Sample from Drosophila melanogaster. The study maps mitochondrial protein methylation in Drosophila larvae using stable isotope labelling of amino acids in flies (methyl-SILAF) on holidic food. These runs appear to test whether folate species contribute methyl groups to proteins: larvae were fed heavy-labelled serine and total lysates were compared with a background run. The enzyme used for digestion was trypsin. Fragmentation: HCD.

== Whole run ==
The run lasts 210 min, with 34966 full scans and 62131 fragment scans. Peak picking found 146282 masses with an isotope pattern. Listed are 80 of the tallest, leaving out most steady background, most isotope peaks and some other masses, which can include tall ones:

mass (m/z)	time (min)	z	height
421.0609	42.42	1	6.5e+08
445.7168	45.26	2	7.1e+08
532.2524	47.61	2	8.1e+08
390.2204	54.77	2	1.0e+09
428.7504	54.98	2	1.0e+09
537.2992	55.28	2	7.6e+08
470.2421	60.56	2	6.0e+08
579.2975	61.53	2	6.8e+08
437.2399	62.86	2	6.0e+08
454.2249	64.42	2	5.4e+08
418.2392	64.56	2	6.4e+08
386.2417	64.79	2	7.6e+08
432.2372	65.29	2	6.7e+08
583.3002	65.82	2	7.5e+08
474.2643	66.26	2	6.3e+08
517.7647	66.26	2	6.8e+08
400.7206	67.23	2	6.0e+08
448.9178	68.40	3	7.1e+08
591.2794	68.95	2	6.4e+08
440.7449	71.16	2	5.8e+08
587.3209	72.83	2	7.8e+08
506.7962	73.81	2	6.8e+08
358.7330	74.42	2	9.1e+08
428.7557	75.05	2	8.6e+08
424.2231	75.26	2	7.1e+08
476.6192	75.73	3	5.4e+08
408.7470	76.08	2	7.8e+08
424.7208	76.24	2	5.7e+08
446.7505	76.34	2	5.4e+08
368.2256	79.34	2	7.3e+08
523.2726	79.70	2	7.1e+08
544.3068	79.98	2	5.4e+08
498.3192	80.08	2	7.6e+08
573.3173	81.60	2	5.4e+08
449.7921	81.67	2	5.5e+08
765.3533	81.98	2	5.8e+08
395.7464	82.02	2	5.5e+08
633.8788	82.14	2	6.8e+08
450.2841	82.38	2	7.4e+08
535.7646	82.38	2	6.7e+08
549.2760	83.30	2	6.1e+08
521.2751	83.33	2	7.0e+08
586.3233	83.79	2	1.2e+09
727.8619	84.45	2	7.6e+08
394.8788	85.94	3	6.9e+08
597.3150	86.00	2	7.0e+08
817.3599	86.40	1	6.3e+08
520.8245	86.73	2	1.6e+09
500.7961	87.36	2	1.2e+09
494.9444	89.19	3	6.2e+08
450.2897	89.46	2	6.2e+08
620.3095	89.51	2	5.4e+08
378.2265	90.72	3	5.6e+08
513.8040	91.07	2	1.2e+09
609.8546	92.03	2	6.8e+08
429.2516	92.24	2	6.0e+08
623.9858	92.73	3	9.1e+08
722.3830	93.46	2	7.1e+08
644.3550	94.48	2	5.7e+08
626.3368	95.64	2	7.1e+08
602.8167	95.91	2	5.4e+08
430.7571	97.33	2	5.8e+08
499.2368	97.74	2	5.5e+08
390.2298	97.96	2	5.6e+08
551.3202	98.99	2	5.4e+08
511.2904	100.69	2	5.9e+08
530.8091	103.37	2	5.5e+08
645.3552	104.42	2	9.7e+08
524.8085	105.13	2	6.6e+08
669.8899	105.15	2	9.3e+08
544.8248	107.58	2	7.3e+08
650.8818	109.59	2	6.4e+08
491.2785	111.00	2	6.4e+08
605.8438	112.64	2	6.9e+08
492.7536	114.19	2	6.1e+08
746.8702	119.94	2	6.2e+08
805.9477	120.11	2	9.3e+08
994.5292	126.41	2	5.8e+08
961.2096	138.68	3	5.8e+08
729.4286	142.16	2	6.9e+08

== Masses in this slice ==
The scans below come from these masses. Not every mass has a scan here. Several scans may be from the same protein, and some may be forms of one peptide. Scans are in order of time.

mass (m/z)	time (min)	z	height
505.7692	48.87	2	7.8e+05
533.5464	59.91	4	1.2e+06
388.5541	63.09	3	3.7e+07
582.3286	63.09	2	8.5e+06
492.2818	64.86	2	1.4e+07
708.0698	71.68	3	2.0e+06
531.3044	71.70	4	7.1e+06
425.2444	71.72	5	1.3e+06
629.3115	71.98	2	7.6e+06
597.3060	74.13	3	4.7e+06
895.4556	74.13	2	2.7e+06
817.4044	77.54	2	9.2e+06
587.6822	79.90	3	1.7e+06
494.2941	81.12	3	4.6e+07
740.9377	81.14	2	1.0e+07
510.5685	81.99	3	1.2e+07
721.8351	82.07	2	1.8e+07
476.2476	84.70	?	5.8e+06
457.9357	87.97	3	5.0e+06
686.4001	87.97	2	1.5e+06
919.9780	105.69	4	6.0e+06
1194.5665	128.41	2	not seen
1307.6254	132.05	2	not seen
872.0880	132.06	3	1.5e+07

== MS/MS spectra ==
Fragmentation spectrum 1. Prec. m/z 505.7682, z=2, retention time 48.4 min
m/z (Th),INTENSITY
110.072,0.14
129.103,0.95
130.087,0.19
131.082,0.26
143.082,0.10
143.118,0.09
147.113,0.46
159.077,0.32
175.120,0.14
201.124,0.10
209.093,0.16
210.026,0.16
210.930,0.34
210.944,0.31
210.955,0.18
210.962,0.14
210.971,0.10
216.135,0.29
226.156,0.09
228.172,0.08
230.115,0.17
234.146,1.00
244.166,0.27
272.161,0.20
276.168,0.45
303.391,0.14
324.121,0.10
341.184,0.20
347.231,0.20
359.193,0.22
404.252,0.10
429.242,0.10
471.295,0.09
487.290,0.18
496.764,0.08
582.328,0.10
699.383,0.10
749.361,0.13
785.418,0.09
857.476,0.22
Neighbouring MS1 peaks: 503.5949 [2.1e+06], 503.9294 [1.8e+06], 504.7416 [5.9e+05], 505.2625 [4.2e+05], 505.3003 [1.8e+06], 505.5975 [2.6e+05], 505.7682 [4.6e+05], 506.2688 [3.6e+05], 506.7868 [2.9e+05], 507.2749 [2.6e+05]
Rank 1: QPDAQLNPK
Conf.: fairly confident, 90%
Other candidates: -
Protein: AaRS-interacting multifunctional protein 1 (AIMP1, A1Z7K8)
Peak annotations:
| m/z | ion |
|---|---|
| 147.113 | y(1) |
| 244.166 | y(2) |
| 471.295 | y(4) |
| 785.418 | y(7) |
| 129.103 | y(1)-H2O |
| 130.087 | y(1)-NH3 |
| 226.156 | y(2)-H2O |
| 341.184 | y(3)-NH3 |
| 582.328 | y(5)-NH3 |
| 209.093 | b(2)-NH3 |
| 324.121 | b(3)-NH3 |
| 749.361 | b(7)-H2O |
| 496.764 | precursor-H2O²⁺ |

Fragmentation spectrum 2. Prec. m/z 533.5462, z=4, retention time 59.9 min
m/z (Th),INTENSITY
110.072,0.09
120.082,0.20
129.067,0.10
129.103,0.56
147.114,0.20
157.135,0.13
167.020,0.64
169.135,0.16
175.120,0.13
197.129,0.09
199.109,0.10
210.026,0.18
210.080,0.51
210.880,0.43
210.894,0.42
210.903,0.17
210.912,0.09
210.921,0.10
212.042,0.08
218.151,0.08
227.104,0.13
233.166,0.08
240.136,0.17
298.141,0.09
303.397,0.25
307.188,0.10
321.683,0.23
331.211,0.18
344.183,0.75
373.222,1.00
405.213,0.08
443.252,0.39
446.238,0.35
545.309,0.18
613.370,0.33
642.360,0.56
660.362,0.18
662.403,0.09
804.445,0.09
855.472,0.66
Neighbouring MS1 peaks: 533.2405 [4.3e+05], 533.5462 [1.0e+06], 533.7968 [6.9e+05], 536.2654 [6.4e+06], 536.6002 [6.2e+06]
Rank 1: EKKPAAEKPAAAPEAPVDVGR
Conf.: fairly confident, 90%
Other candidates: -
Protein: AaRS-interacting multifunctional protein 1 (AIMP1, A1Z7K8)
Peak annotations:
| m/z | ion |
|---|---|
| 175.120 | y(1) |
| 331.211 | y(3) |
| 446.238 | y(4) |
| 545.309 | y(5) |
| 642.360 | y(6) |
| 321.683 | y(6)²⁺ |
| 240.136 | b(2)-H2O |

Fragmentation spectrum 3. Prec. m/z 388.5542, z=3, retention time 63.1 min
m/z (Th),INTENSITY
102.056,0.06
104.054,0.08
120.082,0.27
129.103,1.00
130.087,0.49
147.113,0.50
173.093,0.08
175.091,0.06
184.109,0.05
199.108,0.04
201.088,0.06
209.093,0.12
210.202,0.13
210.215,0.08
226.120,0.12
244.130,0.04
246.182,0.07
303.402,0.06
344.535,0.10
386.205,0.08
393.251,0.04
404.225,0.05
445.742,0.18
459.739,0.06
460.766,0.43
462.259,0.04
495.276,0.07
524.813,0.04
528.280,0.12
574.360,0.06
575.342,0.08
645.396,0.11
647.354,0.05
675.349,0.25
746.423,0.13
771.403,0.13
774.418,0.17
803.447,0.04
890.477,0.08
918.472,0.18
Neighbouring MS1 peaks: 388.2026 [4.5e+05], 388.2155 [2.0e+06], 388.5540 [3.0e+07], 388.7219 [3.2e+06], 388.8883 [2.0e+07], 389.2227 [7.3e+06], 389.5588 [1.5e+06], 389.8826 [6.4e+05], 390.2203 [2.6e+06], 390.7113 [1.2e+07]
Rank 1: DKLREEFVK
Conf.: confident, 99%
Other candidates: -
Protein: NADH dehydrogenase [ubiquinone] 1 alpha subcomplex subunit 6 (ND-B14, Q7JZK1)
Peak annotations:
| m/z | ion |
|---|---|
| 147.113 | y(1) |
| 246.182 | y(2) |
| 393.251 | y(3) |
| 404.225 | y(6)²⁺ |
| 460.766 | y(7)²⁺ |
| 524.813 | y(8)²⁺ |
| 244.130 | b(2) |
| 771.403 | b(6) |
| 386.205 | b(6)²⁺ |
| 918.472 | b(7) |
| 459.739 | b(7)²⁺ |
| 129.103 | y(1)-H2O |
| 130.087 | y(1)-NH3 |
| 226.120 | b(2)-H2O |
| 890.477 | a(7) |
| 528.280 | internal LREE |
| 102.056 | Imm-E |
| 120.082 | Imm-F |

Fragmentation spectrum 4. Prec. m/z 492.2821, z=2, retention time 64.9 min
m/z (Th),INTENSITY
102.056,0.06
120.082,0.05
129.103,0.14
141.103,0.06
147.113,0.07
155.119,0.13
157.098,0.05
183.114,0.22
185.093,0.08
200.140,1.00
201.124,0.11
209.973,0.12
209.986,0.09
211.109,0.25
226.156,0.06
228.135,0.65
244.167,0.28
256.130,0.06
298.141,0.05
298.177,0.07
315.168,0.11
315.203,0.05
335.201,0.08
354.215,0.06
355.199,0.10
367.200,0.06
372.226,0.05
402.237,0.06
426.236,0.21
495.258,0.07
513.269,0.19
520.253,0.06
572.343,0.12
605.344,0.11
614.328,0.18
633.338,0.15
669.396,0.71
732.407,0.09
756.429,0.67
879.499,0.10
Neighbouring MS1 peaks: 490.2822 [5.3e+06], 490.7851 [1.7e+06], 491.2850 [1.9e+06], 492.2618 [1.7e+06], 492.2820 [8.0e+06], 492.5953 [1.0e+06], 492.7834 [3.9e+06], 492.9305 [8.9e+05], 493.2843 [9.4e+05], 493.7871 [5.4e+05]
Rank 1: NLSPSLQPK
Conf.: confident, 99%
Other candidates: -
Protein: HDC05827 (Dmel\CG34228, Q6IGN6)
Peak annotations:
| m/z | ion |
|---|---|
| 147.113 | y(1) |
| 244.167 | y(2) |
| 372.226 | y(3) |
| 572.343 | y(5) |
| 669.396 | y(6) |
| 335.201 | y(6)²⁺ |
| 756.429 | y(7) |
| 228.135 | b(2) |
| 315.168 | b(3) |
| 129.103 | y(1)-H2O |
| 226.156 | y(2)-H2O |
| 354.215 | y(3)-H2O |
| 355.199 | y(3)-NH3 |
| 211.109 | b(2)-NH3 |
| 298.141 | b(3)-NH3 |
| 200.140 | a(2) |
| 157.098 | internal SP-CO |
| 183.114 | internal LS-H2O |
| 185.093 | internal SP |
| 201.124 | internal LS |
| 298.177 | internal LSP |
| 426.236 | internal PSLQ |

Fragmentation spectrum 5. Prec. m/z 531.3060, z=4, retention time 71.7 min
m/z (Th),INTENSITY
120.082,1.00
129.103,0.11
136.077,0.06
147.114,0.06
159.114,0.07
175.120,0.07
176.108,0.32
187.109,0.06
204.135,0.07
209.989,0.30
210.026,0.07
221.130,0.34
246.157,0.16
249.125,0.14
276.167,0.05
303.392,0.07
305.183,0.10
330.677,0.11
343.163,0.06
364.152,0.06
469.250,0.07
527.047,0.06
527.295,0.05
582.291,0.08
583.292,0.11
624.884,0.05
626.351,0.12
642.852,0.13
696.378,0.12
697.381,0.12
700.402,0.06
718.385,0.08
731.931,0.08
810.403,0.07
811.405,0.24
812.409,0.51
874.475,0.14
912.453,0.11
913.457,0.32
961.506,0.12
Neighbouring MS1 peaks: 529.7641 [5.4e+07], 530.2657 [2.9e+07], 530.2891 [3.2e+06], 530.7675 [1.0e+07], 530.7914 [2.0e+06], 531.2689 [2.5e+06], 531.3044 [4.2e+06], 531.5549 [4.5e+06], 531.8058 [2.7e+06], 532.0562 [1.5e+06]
Rank 1: RAVQQVRPILSVDREEAR
Conf.: fairly confident, 90%
Other candidates: -
Protein: NADH dehydrogenase [ubiquinone] 1 alpha subcomplex subunit 6 (ND-B14, Q7JZK1)
Peak annotations:
| m/z | ion |
|---|---|
| 175.120 | y(1) |
| 246.157 | y(2) |
| 330.677 | y(5)²⁺ |
| 642.852 | y(11)²⁺ |
| 624.884 | b(11)²⁺ |
| 731.931 | b(13)²⁺ |
| 626.351 | b(16)³⁺ |
| 527.047 | precursor-NH3⁴⁺ |
| 527.295 | precursor-NH3⁴⁺ M+1 |
Likely co-fragmented peptide: FTDINYTGK (2+), giving y(1) 147.114, y(2) 204.135, b(2) 249.125, y(3) 305.183, b(3) 364.152, y(5) 582.291, y(7) 810.403

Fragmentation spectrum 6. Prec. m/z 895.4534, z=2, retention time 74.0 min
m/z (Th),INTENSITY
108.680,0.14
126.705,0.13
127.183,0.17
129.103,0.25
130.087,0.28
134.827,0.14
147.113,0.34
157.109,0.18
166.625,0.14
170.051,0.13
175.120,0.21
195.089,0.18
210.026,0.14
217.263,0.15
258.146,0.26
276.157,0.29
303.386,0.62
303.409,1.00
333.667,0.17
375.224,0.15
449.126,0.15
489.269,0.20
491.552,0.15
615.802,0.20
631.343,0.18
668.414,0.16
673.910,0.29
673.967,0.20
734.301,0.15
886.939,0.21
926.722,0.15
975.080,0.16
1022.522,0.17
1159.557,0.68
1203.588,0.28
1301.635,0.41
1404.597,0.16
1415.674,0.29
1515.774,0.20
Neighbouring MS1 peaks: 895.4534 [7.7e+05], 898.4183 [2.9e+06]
Rank 1: RLTEESLNTDAANVEK
Conf.: fairly confident, 90%
Other candidates: -
Protein: HDC05827 (Dmel\CG34228, Q6IGN6)
Peak annotations:
| m/z | ion |
|---|---|
| 147.113 | y(1) |
| 276.157 | y(2) |
| 375.224 | y(3) |
| 489.269 | y(4) |
| 631.343 | y(6) |
| 1159.557 | b(10) |
| 615.802 | b(11)²⁺ |
| 1301.635 | b(12) |
| 1415.674 | b(13) |
| 129.103 | y(1)-H2O |
| 130.087 | y(1)-NH3 |
| 258.146 | y(2)-H2O |
| 886.939 | precursor-NH3²⁺ |

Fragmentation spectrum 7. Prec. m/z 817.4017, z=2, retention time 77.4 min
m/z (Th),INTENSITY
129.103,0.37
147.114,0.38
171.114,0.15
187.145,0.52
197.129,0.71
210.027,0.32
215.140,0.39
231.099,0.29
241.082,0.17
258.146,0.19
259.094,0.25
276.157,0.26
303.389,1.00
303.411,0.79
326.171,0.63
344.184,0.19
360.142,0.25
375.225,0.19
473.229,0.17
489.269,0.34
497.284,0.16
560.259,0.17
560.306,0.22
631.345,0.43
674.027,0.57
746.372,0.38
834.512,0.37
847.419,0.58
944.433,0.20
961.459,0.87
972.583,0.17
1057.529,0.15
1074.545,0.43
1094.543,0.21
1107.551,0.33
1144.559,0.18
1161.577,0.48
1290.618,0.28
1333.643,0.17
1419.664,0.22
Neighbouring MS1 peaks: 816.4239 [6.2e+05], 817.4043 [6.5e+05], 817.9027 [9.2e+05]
Relative to scan 6, the neutral mass is about 156.10 Da lighter. Shared peaks include scan 6's y(1), y(2), y(3), y(4) and y(6).
Rank 1: LTEESLNTDAANVEK
Conf.: confident, 99%
Other candidates: -
Protein: HDC05827 (Dmel\CG34228, Q6IGN6)
Peak annotations:
| m/z | ion |
|---|---|
| 147.114 | y(1) |
| 276.157 | y(2) |
| 375.225 | y(3) |
| 489.269 | y(4) |
| 560.306 | y(5) |
| 631.345 | y(6) |
| 746.372 | y(7) |
| 847.419 | y(8) |
| 961.459 | y(9) |
| 1074.545 | y(10) |
| 1161.577 | y(11) |
| 1290.618 | y(12) |
| 1419.664 | y(13) |
| 215.140 | b(2) |
| 344.184 | b(3) |
| 473.229 | b(4) |
| 560.259 | b(5) |
| 129.103 | y(1)-H2O |
| 258.146 | y(2)-H2O |
| 944.433 | y(9)-NH3 |
| 1057.529 | y(10)-NH3 |
| 1144.559 | y(11)-NH3 |
| 197.129 | b(2)-H2O |
| 326.171 | b(3)-H2O |
| 187.145 | a(2) |
| 231.099 | internal TE |
| 241.082 | internal EE-H2O |
| 259.094 | internal EE |
| 360.142 | internal TEE |

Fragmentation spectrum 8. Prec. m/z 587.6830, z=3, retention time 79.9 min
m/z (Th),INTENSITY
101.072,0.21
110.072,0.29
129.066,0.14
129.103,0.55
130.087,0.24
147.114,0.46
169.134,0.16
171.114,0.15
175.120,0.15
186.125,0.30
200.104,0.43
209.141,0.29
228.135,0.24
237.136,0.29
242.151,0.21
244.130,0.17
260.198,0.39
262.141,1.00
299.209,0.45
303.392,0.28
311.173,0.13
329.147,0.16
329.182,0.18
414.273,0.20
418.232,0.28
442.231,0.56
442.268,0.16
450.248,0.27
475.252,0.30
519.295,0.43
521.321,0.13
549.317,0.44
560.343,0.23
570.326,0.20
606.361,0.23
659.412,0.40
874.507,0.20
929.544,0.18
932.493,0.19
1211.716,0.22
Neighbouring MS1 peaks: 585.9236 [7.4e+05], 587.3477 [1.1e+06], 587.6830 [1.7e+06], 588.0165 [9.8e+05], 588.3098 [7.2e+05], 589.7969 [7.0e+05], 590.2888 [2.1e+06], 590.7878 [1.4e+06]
Rank 1: GAALHVPGKGNVVAQTLK picked at isotope +1
Conf.: confident, 99%
Other candidates: -
Protein: AaRS-interacting multifunctional protein 1 (AIMP1, A1Z7K8)
Peak annotations:
| m/z | ion |
|---|---|
| 147.114 | y(1) |
| 260.198 | y(2) |
| 560.343 | y(5) |
| 659.412 | y(6) |
| 929.544 | y(9) |
| 1211.716 | y(12) |
| 606.361 | y(12)²⁺ |
| 129.066 | b(2) |
| 200.104 | b(3) |
| 450.248 | b(5) |
| 549.317 | b(6) |
| 129.103 | y(1)-H2O |
| 130.087 | y(1)-NH3 |
| 101.072 | a(2) |
| 521.321 | a(6) |
| 110.072 | Imm-H |

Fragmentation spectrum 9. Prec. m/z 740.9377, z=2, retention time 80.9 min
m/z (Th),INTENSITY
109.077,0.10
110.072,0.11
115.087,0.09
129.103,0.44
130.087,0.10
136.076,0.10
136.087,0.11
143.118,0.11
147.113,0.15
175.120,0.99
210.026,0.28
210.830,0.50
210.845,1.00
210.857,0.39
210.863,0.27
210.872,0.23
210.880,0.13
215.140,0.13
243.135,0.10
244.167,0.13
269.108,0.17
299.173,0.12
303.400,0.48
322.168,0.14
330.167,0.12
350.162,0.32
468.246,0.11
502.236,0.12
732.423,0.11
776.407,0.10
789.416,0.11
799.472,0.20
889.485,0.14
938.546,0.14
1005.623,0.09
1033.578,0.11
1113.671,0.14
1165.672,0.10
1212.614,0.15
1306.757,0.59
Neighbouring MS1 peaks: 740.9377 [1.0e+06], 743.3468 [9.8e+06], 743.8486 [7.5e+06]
Rank 1: AVQQVRPILSVDR
Conf.: fairly confident, 90%
Other candidates: -
Protein: NADH dehydrogenase [ubiquinone] 1 alpha subcomplex subunit 6 (ND-B14, Q7JZK1)
Peak annotations:
| m/z | ion |
|---|---|
| 175.120 | y(1) |
| 799.472 | y(7) |
| 299.173 | b(3) |
| 1005.623 | b(9) |
| 1306.757 | b(12) |
| 938.546 | y(8)-NH3 |
| 1165.672 | y(10)-NH3 |
| 143.118 | a(2) |
| 732.423 | precursor-NH3²⁺ |

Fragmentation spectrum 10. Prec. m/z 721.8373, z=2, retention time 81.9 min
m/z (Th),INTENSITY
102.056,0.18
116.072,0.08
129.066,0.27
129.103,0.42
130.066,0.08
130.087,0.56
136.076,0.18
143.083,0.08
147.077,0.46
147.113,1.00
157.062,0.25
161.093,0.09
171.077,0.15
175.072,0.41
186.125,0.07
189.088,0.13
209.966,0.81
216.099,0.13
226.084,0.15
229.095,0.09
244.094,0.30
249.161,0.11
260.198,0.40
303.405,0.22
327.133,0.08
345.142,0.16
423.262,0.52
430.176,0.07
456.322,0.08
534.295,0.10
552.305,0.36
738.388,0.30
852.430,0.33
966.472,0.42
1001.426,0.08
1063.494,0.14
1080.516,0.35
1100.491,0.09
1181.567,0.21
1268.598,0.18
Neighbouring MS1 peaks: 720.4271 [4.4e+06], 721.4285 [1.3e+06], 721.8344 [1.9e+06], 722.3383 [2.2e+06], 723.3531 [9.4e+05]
Rank 1: SSSTNNNWEYIK
Conf.: confident, 99%
Other candidates: -
Protein: Probable enoyl-CoA hydratase, mitochondrial (Echs1, Q7JR58)
Peak annotations:
| m/z | ion |
|---|---|
| 147.113 | y(1) |
| 260.198 | y(2) |
| 423.262 | y(3) |
| 552.305 | y(4) |
| 738.388 | y(5) |
| 852.430 | y(6) |
| 966.472 | y(7) |
| 1080.516 | y(8) |
| 1181.567 | y(9) |
| 1268.598 | y(10) |
| 175.072 | b(2) |
| 129.103 | y(1)-H2O |
| 130.087 | y(1)-NH3 |
| 534.295 | y(4)-H2O |
| 1063.494 | y(8)-NH3 |
| 157.062 | b(2)-H2O |
| 244.094 | b(3)-H2O |
| 345.142 | b(4)-H2O |
| 147.077 | a(2) |
| 161.093 | internal ST-CO |
| 171.077 | internal ST-H2O |
| 189.088 | internal ST |
| 216.099 | internal TN |
| 229.095 | internal NN |
| 430.176 | internal NWE |
| 102.056 | Imm-E |
| 136.076 | Imm-Y |

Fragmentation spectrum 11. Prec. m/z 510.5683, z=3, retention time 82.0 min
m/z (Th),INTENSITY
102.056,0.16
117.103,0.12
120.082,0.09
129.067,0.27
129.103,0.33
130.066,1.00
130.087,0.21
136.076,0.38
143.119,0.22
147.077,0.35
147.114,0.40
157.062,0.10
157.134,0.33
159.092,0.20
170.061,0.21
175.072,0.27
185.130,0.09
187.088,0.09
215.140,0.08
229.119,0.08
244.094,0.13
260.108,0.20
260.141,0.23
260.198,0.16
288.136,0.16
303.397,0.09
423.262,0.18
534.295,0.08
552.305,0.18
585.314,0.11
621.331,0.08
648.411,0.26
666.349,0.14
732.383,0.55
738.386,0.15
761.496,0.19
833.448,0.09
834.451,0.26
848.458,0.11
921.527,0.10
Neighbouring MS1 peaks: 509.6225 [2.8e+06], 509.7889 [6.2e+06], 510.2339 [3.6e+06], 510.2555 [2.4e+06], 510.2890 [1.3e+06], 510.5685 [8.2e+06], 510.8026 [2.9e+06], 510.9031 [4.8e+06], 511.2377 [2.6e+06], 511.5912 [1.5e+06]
Compared with scan 10, the neutral mass is about 87.02 Da heavier. Shared peaks include scan 10's b(2), y(1), y(2), y(3), y(4) and y(5).
Rank 1: SSSSTNNNWEYIK
Conf.: confident, 99%
Other candidates: -
Protein: Probable enoyl-CoA hydratase, mitochondrial (Echs1, Q7JR58)
Peak annotations:
| m/z | ion |
|---|---|
| 147.114 | y(1) |
| 260.198 | y(2) |
| 423.262 | y(3) |
| 552.305 | y(4) |
| 738.386 | y(5) |
| 175.072 | b(2) |
| 129.103 | y(1)-H2O |
| 130.087 | y(1)-NH3 |
| 534.295 | y(4)-H2O |
| 157.062 | b(2)-H2O |
| 244.094 | b(3)-H2O |
| 147.077 | a(2) |
| 102.056 | Imm-E |
| 136.076 | Imm-Y |
| 159.092 | Imm-W |

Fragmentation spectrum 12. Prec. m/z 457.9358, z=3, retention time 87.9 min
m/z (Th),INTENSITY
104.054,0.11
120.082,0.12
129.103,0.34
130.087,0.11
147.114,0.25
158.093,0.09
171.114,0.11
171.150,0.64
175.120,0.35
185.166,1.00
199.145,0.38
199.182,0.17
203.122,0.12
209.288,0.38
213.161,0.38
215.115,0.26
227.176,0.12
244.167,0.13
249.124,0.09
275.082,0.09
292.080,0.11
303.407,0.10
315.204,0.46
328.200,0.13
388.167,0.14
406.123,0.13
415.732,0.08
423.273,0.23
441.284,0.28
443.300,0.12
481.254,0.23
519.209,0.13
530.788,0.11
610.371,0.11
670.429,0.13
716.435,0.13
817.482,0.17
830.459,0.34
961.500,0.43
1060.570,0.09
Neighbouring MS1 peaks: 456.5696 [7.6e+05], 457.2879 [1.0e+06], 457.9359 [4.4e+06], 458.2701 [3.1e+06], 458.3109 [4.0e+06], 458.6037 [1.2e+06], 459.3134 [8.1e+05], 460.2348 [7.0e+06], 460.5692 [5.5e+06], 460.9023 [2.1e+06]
Rank 1: LVVVMC(cam)NLKPAK
Conf.: confident, 99%
Other candidates: -
Protein: AaRS-interacting multifunctional protein 1 (AIMP1, A1Z7K8)
Peak annotations:
| m/z | ion |
|---|---|
| 147.114 | y(1) |
| 315.204 | y(3) |
| 443.300 | y(4) |
| 670.429 | y(6) |
| 830.459 | y(7) |
| 415.732 | y(7)²⁺ |
| 961.500 | y(8) |
| 481.254 | y(8)²⁺ |
| 1060.570 | y(9) |
| 530.788 | y(9)²⁺ |
| 213.161 | b(2) |
| 129.103 | y(1)-H2O |
| 130.087 | y(1)-NH3 |
| 185.166 | a(2) |
| 171.150 | internal VV-CO |
| 199.145 | internal VV |
| 275.082 | internal C(cam)N |
| 292.080 | internal MC(cam) |
| 388.167 | internal C(cam)NL |
| 406.123 | internal MC(cam)N |
| 519.209 | internal MC(cam)NL |
| 104.054 | Imm-M |

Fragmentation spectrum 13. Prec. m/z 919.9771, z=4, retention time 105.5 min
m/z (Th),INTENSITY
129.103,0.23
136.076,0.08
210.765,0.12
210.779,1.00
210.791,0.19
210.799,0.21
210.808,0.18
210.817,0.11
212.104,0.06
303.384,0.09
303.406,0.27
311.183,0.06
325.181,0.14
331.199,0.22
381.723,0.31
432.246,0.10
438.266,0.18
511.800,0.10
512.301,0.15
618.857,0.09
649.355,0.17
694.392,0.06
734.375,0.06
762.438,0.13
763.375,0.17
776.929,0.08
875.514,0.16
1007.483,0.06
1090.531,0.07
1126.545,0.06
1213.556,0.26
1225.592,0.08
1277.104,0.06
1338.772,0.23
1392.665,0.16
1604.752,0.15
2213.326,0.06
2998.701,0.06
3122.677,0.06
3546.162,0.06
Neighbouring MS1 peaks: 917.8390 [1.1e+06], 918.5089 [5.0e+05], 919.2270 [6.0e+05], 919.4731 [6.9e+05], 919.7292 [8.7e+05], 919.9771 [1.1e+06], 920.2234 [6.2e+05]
Rank 1: ALIYTSIIFGWVYFVAWSVSFYPQIWSNYR
Conf.: tentative, 60%
Other candidates: -
Protein: Cystinosin (Ctns, Q9VCR7), if the peptide is right
Peak annotations:
| m/z | ion |
|---|---|
| 649.355 | b(6) |
| 762.438 | b(7) |
| 875.514 | b(8) |
| 1392.665 | y(22)-H2O²⁺ |
| 136.076 | Imm-Y |

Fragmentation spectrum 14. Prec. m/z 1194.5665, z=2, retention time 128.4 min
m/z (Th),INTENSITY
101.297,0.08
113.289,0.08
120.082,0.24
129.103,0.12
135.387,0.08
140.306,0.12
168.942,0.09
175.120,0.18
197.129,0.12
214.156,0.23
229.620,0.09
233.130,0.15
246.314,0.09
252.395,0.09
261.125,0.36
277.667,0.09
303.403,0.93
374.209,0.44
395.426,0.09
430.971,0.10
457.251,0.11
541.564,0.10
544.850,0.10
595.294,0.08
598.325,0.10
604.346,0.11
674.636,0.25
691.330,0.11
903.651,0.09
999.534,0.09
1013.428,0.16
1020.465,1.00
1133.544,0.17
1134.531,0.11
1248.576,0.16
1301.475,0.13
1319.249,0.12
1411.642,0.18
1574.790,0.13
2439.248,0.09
Rank 1: QIPYIVM(ox)DYDIPMTVEQC(cam)R picked at isotope +1
Conf.: fairly confident, 90%
Other candidates: -
Protein: NADH dehydrogenase [ubiquinone] 1 alpha subcomplex subunit 6 (ND-B14, Q7JZK1)
Peak annotations:
| m/z | ion |
|---|---|
| 175.120 | y(1) |
| 1020.465 | y(8) |
| 1133.544 | y(9) |
| 1248.576 | y(10) |
| 1411.642 | y(11) |
| 598.325 | b(5)-NH3 |
| 214.156 | a(2) |
| 374.209 | internal IPY |

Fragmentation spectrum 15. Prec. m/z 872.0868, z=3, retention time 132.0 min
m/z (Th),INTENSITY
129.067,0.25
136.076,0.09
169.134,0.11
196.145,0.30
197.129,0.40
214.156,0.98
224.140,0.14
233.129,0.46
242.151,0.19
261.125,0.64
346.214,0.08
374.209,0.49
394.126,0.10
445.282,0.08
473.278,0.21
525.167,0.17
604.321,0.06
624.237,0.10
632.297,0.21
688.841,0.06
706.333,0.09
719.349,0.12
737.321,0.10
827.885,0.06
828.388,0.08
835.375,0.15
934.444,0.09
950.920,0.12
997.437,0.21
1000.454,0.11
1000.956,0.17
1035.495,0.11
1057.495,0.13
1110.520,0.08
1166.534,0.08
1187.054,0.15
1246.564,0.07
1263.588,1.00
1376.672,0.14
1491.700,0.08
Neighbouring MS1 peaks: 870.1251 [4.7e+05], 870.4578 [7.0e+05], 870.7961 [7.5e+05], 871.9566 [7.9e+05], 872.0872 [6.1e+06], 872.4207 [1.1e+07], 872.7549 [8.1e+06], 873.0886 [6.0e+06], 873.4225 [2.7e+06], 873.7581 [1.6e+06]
Rank 1: QIPYIVMDYDIPMTVEQC(cam)RDK
Conf.: confident, 99%
Other candidates: -
Protein: NADH dehydrogenase [ubiquinone] 1 alpha subcomplex subunit 6 (ND-B14, Q7JZK1)
Peak annotations:
| m/z | ion |
|---|---|
| 706.333 | y(5) |
| 835.375 | y(6) |
| 934.444 | y(7) |
| 1035.495 | y(8) |
| 1166.534 | y(9) |
| 1263.588 | y(10) |
| 632.297 | y(10)²⁺ |
| 1376.672 | y(11) |
| 688.841 | y(11)²⁺ |
| 1491.700 | y(12) |
| 827.885 | y(13)²⁺ |
| 950.920 | y(15)²⁺ |
| 1000.454 | y(16)²⁺ |
| 1187.054 | y(19)²⁺ |
| 242.151 | b(2) |
| 1246.564 | y(10)-NH3 |
| 224.140 | b(2)-H2O |
| 214.156 | a(2) |
| 233.129 | internal PY-CO |
| 261.125 | internal PY |
| 374.209 | internal IPY |
| 394.126 | internal DYD |
| 473.278 | internal PYIV |
| 525.167 | internal MDYD |
| 604.321 | internal PYIVM |
| 719.349 | internal PYIVMD |
| 136.076 | Imm-Y |
| 828.388 | y(13)²⁺ M+1 |
| 1000.956 | y(16)²⁺ M+1 |

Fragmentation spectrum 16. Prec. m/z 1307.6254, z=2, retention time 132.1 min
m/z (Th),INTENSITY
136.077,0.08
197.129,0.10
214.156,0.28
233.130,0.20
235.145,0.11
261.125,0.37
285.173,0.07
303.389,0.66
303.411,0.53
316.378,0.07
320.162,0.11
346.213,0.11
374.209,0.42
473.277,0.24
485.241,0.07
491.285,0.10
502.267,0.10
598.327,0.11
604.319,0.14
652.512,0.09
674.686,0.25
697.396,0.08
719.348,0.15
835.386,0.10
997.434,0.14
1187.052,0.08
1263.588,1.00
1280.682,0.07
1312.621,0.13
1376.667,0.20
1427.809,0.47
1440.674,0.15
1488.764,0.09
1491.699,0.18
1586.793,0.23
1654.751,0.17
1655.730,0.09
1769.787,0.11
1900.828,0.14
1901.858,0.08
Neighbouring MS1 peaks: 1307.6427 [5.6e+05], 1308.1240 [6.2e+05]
Same neutral mass as scan 15, in a different charge state and at about the same time. Recurring here: that scan's y(10), y(11), y(12) and y(19)²⁺.
Rank 1: QIPYIVMDYDIPMTVEQC(cam)RDK
Conf.: fairly confident, 90%
Other candidates: -
Protein: NADH dehydrogenase [ubiquinone] 1 alpha subcomplex subunit 6 (ND-B14, Q7JZK1)
Peak annotations:
| m/z | ion |
|---|---|
| 1263.588 | y(10) |
| 1376.667 | y(11) |
| 1491.699 | y(12) |
| 1654.751 | y(13) |
| 1769.787 | y(14) |
| 1900.828 | y(15) |
| 1187.052 | y(19)²⁺ |
| 502.267 | b(4) |
| 485.241 | b(4)-NH3 |
| 598.327 | b(5)-NH3 |
| 697.396 | b(6)-NH3 |
| 214.156 | a(2) |
| 374.209 | internal IPY |
| 473.277 | internal PYIV |
| 604.319 | internal PYIVM |
| 719.348 | internal PYIVMD |
| 136.077 | Imm-Y |

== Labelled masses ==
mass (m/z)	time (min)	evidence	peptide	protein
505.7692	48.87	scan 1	QPDAQLNPK	AIMP1
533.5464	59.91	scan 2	EKKPAAEKPAAAPEAPVDVGR	AIMP1
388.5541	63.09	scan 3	DKLREEFVK	ND-B14
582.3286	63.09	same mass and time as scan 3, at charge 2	DKLREEFVK	ND-B14
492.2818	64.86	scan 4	NLSPSLQPK	HDC05827 (Q6IGN6)
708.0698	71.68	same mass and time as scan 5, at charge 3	RAVQQVRPILSVDREEAR	ND-B14
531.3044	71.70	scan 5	RAVQQVRPILSVDREEAR	ND-B14
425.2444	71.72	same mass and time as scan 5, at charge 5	RAVQQVRPILSVDREEAR	ND-B14
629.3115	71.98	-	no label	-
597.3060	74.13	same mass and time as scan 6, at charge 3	RLTEESLNTDAANVEK	HDC05827 (Q6IGN6)
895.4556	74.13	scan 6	RLTEESLNTDAANVEK	HDC05827 (Q6IGN6)
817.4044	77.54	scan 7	LTEESLNTDAANVEK	HDC05827 (Q6IGN6)
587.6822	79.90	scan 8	GAALHVPGKGNVVAQTLK picked at isotope +1	AIMP1
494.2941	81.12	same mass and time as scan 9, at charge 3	AVQQVRPILSVDR	ND-B14
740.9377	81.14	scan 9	AVQQVRPILSVDR	ND-B14
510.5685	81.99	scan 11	SSSSTNNNWEYIK	Echs1
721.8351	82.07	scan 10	SSSTNNNWEYIK	Echs1
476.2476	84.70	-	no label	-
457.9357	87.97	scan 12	LVVVMC(cam)NLKPAK	AIMP1
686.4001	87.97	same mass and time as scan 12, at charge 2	LVVVMC(cam)NLKPAK	AIMP1
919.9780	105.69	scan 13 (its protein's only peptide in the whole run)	ALIYTSIIFGWVYFVAWSVSFYPQIWSNYR (uncertain)	Ctns, if the peptide is right (rests on one peptide)
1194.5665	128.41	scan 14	QIPYIVM(ox)DYDIPMTVEQC(cam)R picked at isotope +1	ND-B14
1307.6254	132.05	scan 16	QIPYIVMDYDIPMTVEQC(cam)RDK	ND-B14
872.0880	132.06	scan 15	QIPYIVMDYDIPMTVEQC(cam)RDK	ND-B14

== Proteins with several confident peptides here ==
- Scans 1, 2, 8 and 12: 4 peptides of AaRS-interacting multifunctional protein 1 (AIMP1, A1Z7K8). These scans cover residues 145-165, 217-228, 270-278 and 301-318 of its 323 residues.
- Scans 3, 5, 9, 14, 15 and 16: 5 peptides of NADH dehydrogenase [ubiquinone] 1 alpha subcomplex subunit 6 (ND-B14, Q7JZK1). These scans cover residues 9-26 and 39-66 of its 124 residues.
- Scans 4, 6 and 7: 3 peptides of HDC05827 (Dmel\CG34228, Q6IGN6). These scans cover residues 53-68 and 79-87 of its 88 residues.
- Scans 10 and 11: 2 peptides of Probable enoyl-CoA hydratase, mitochondrial (Echs1, Q7JR58). These scans cover residues 30-42 of its 295 residues.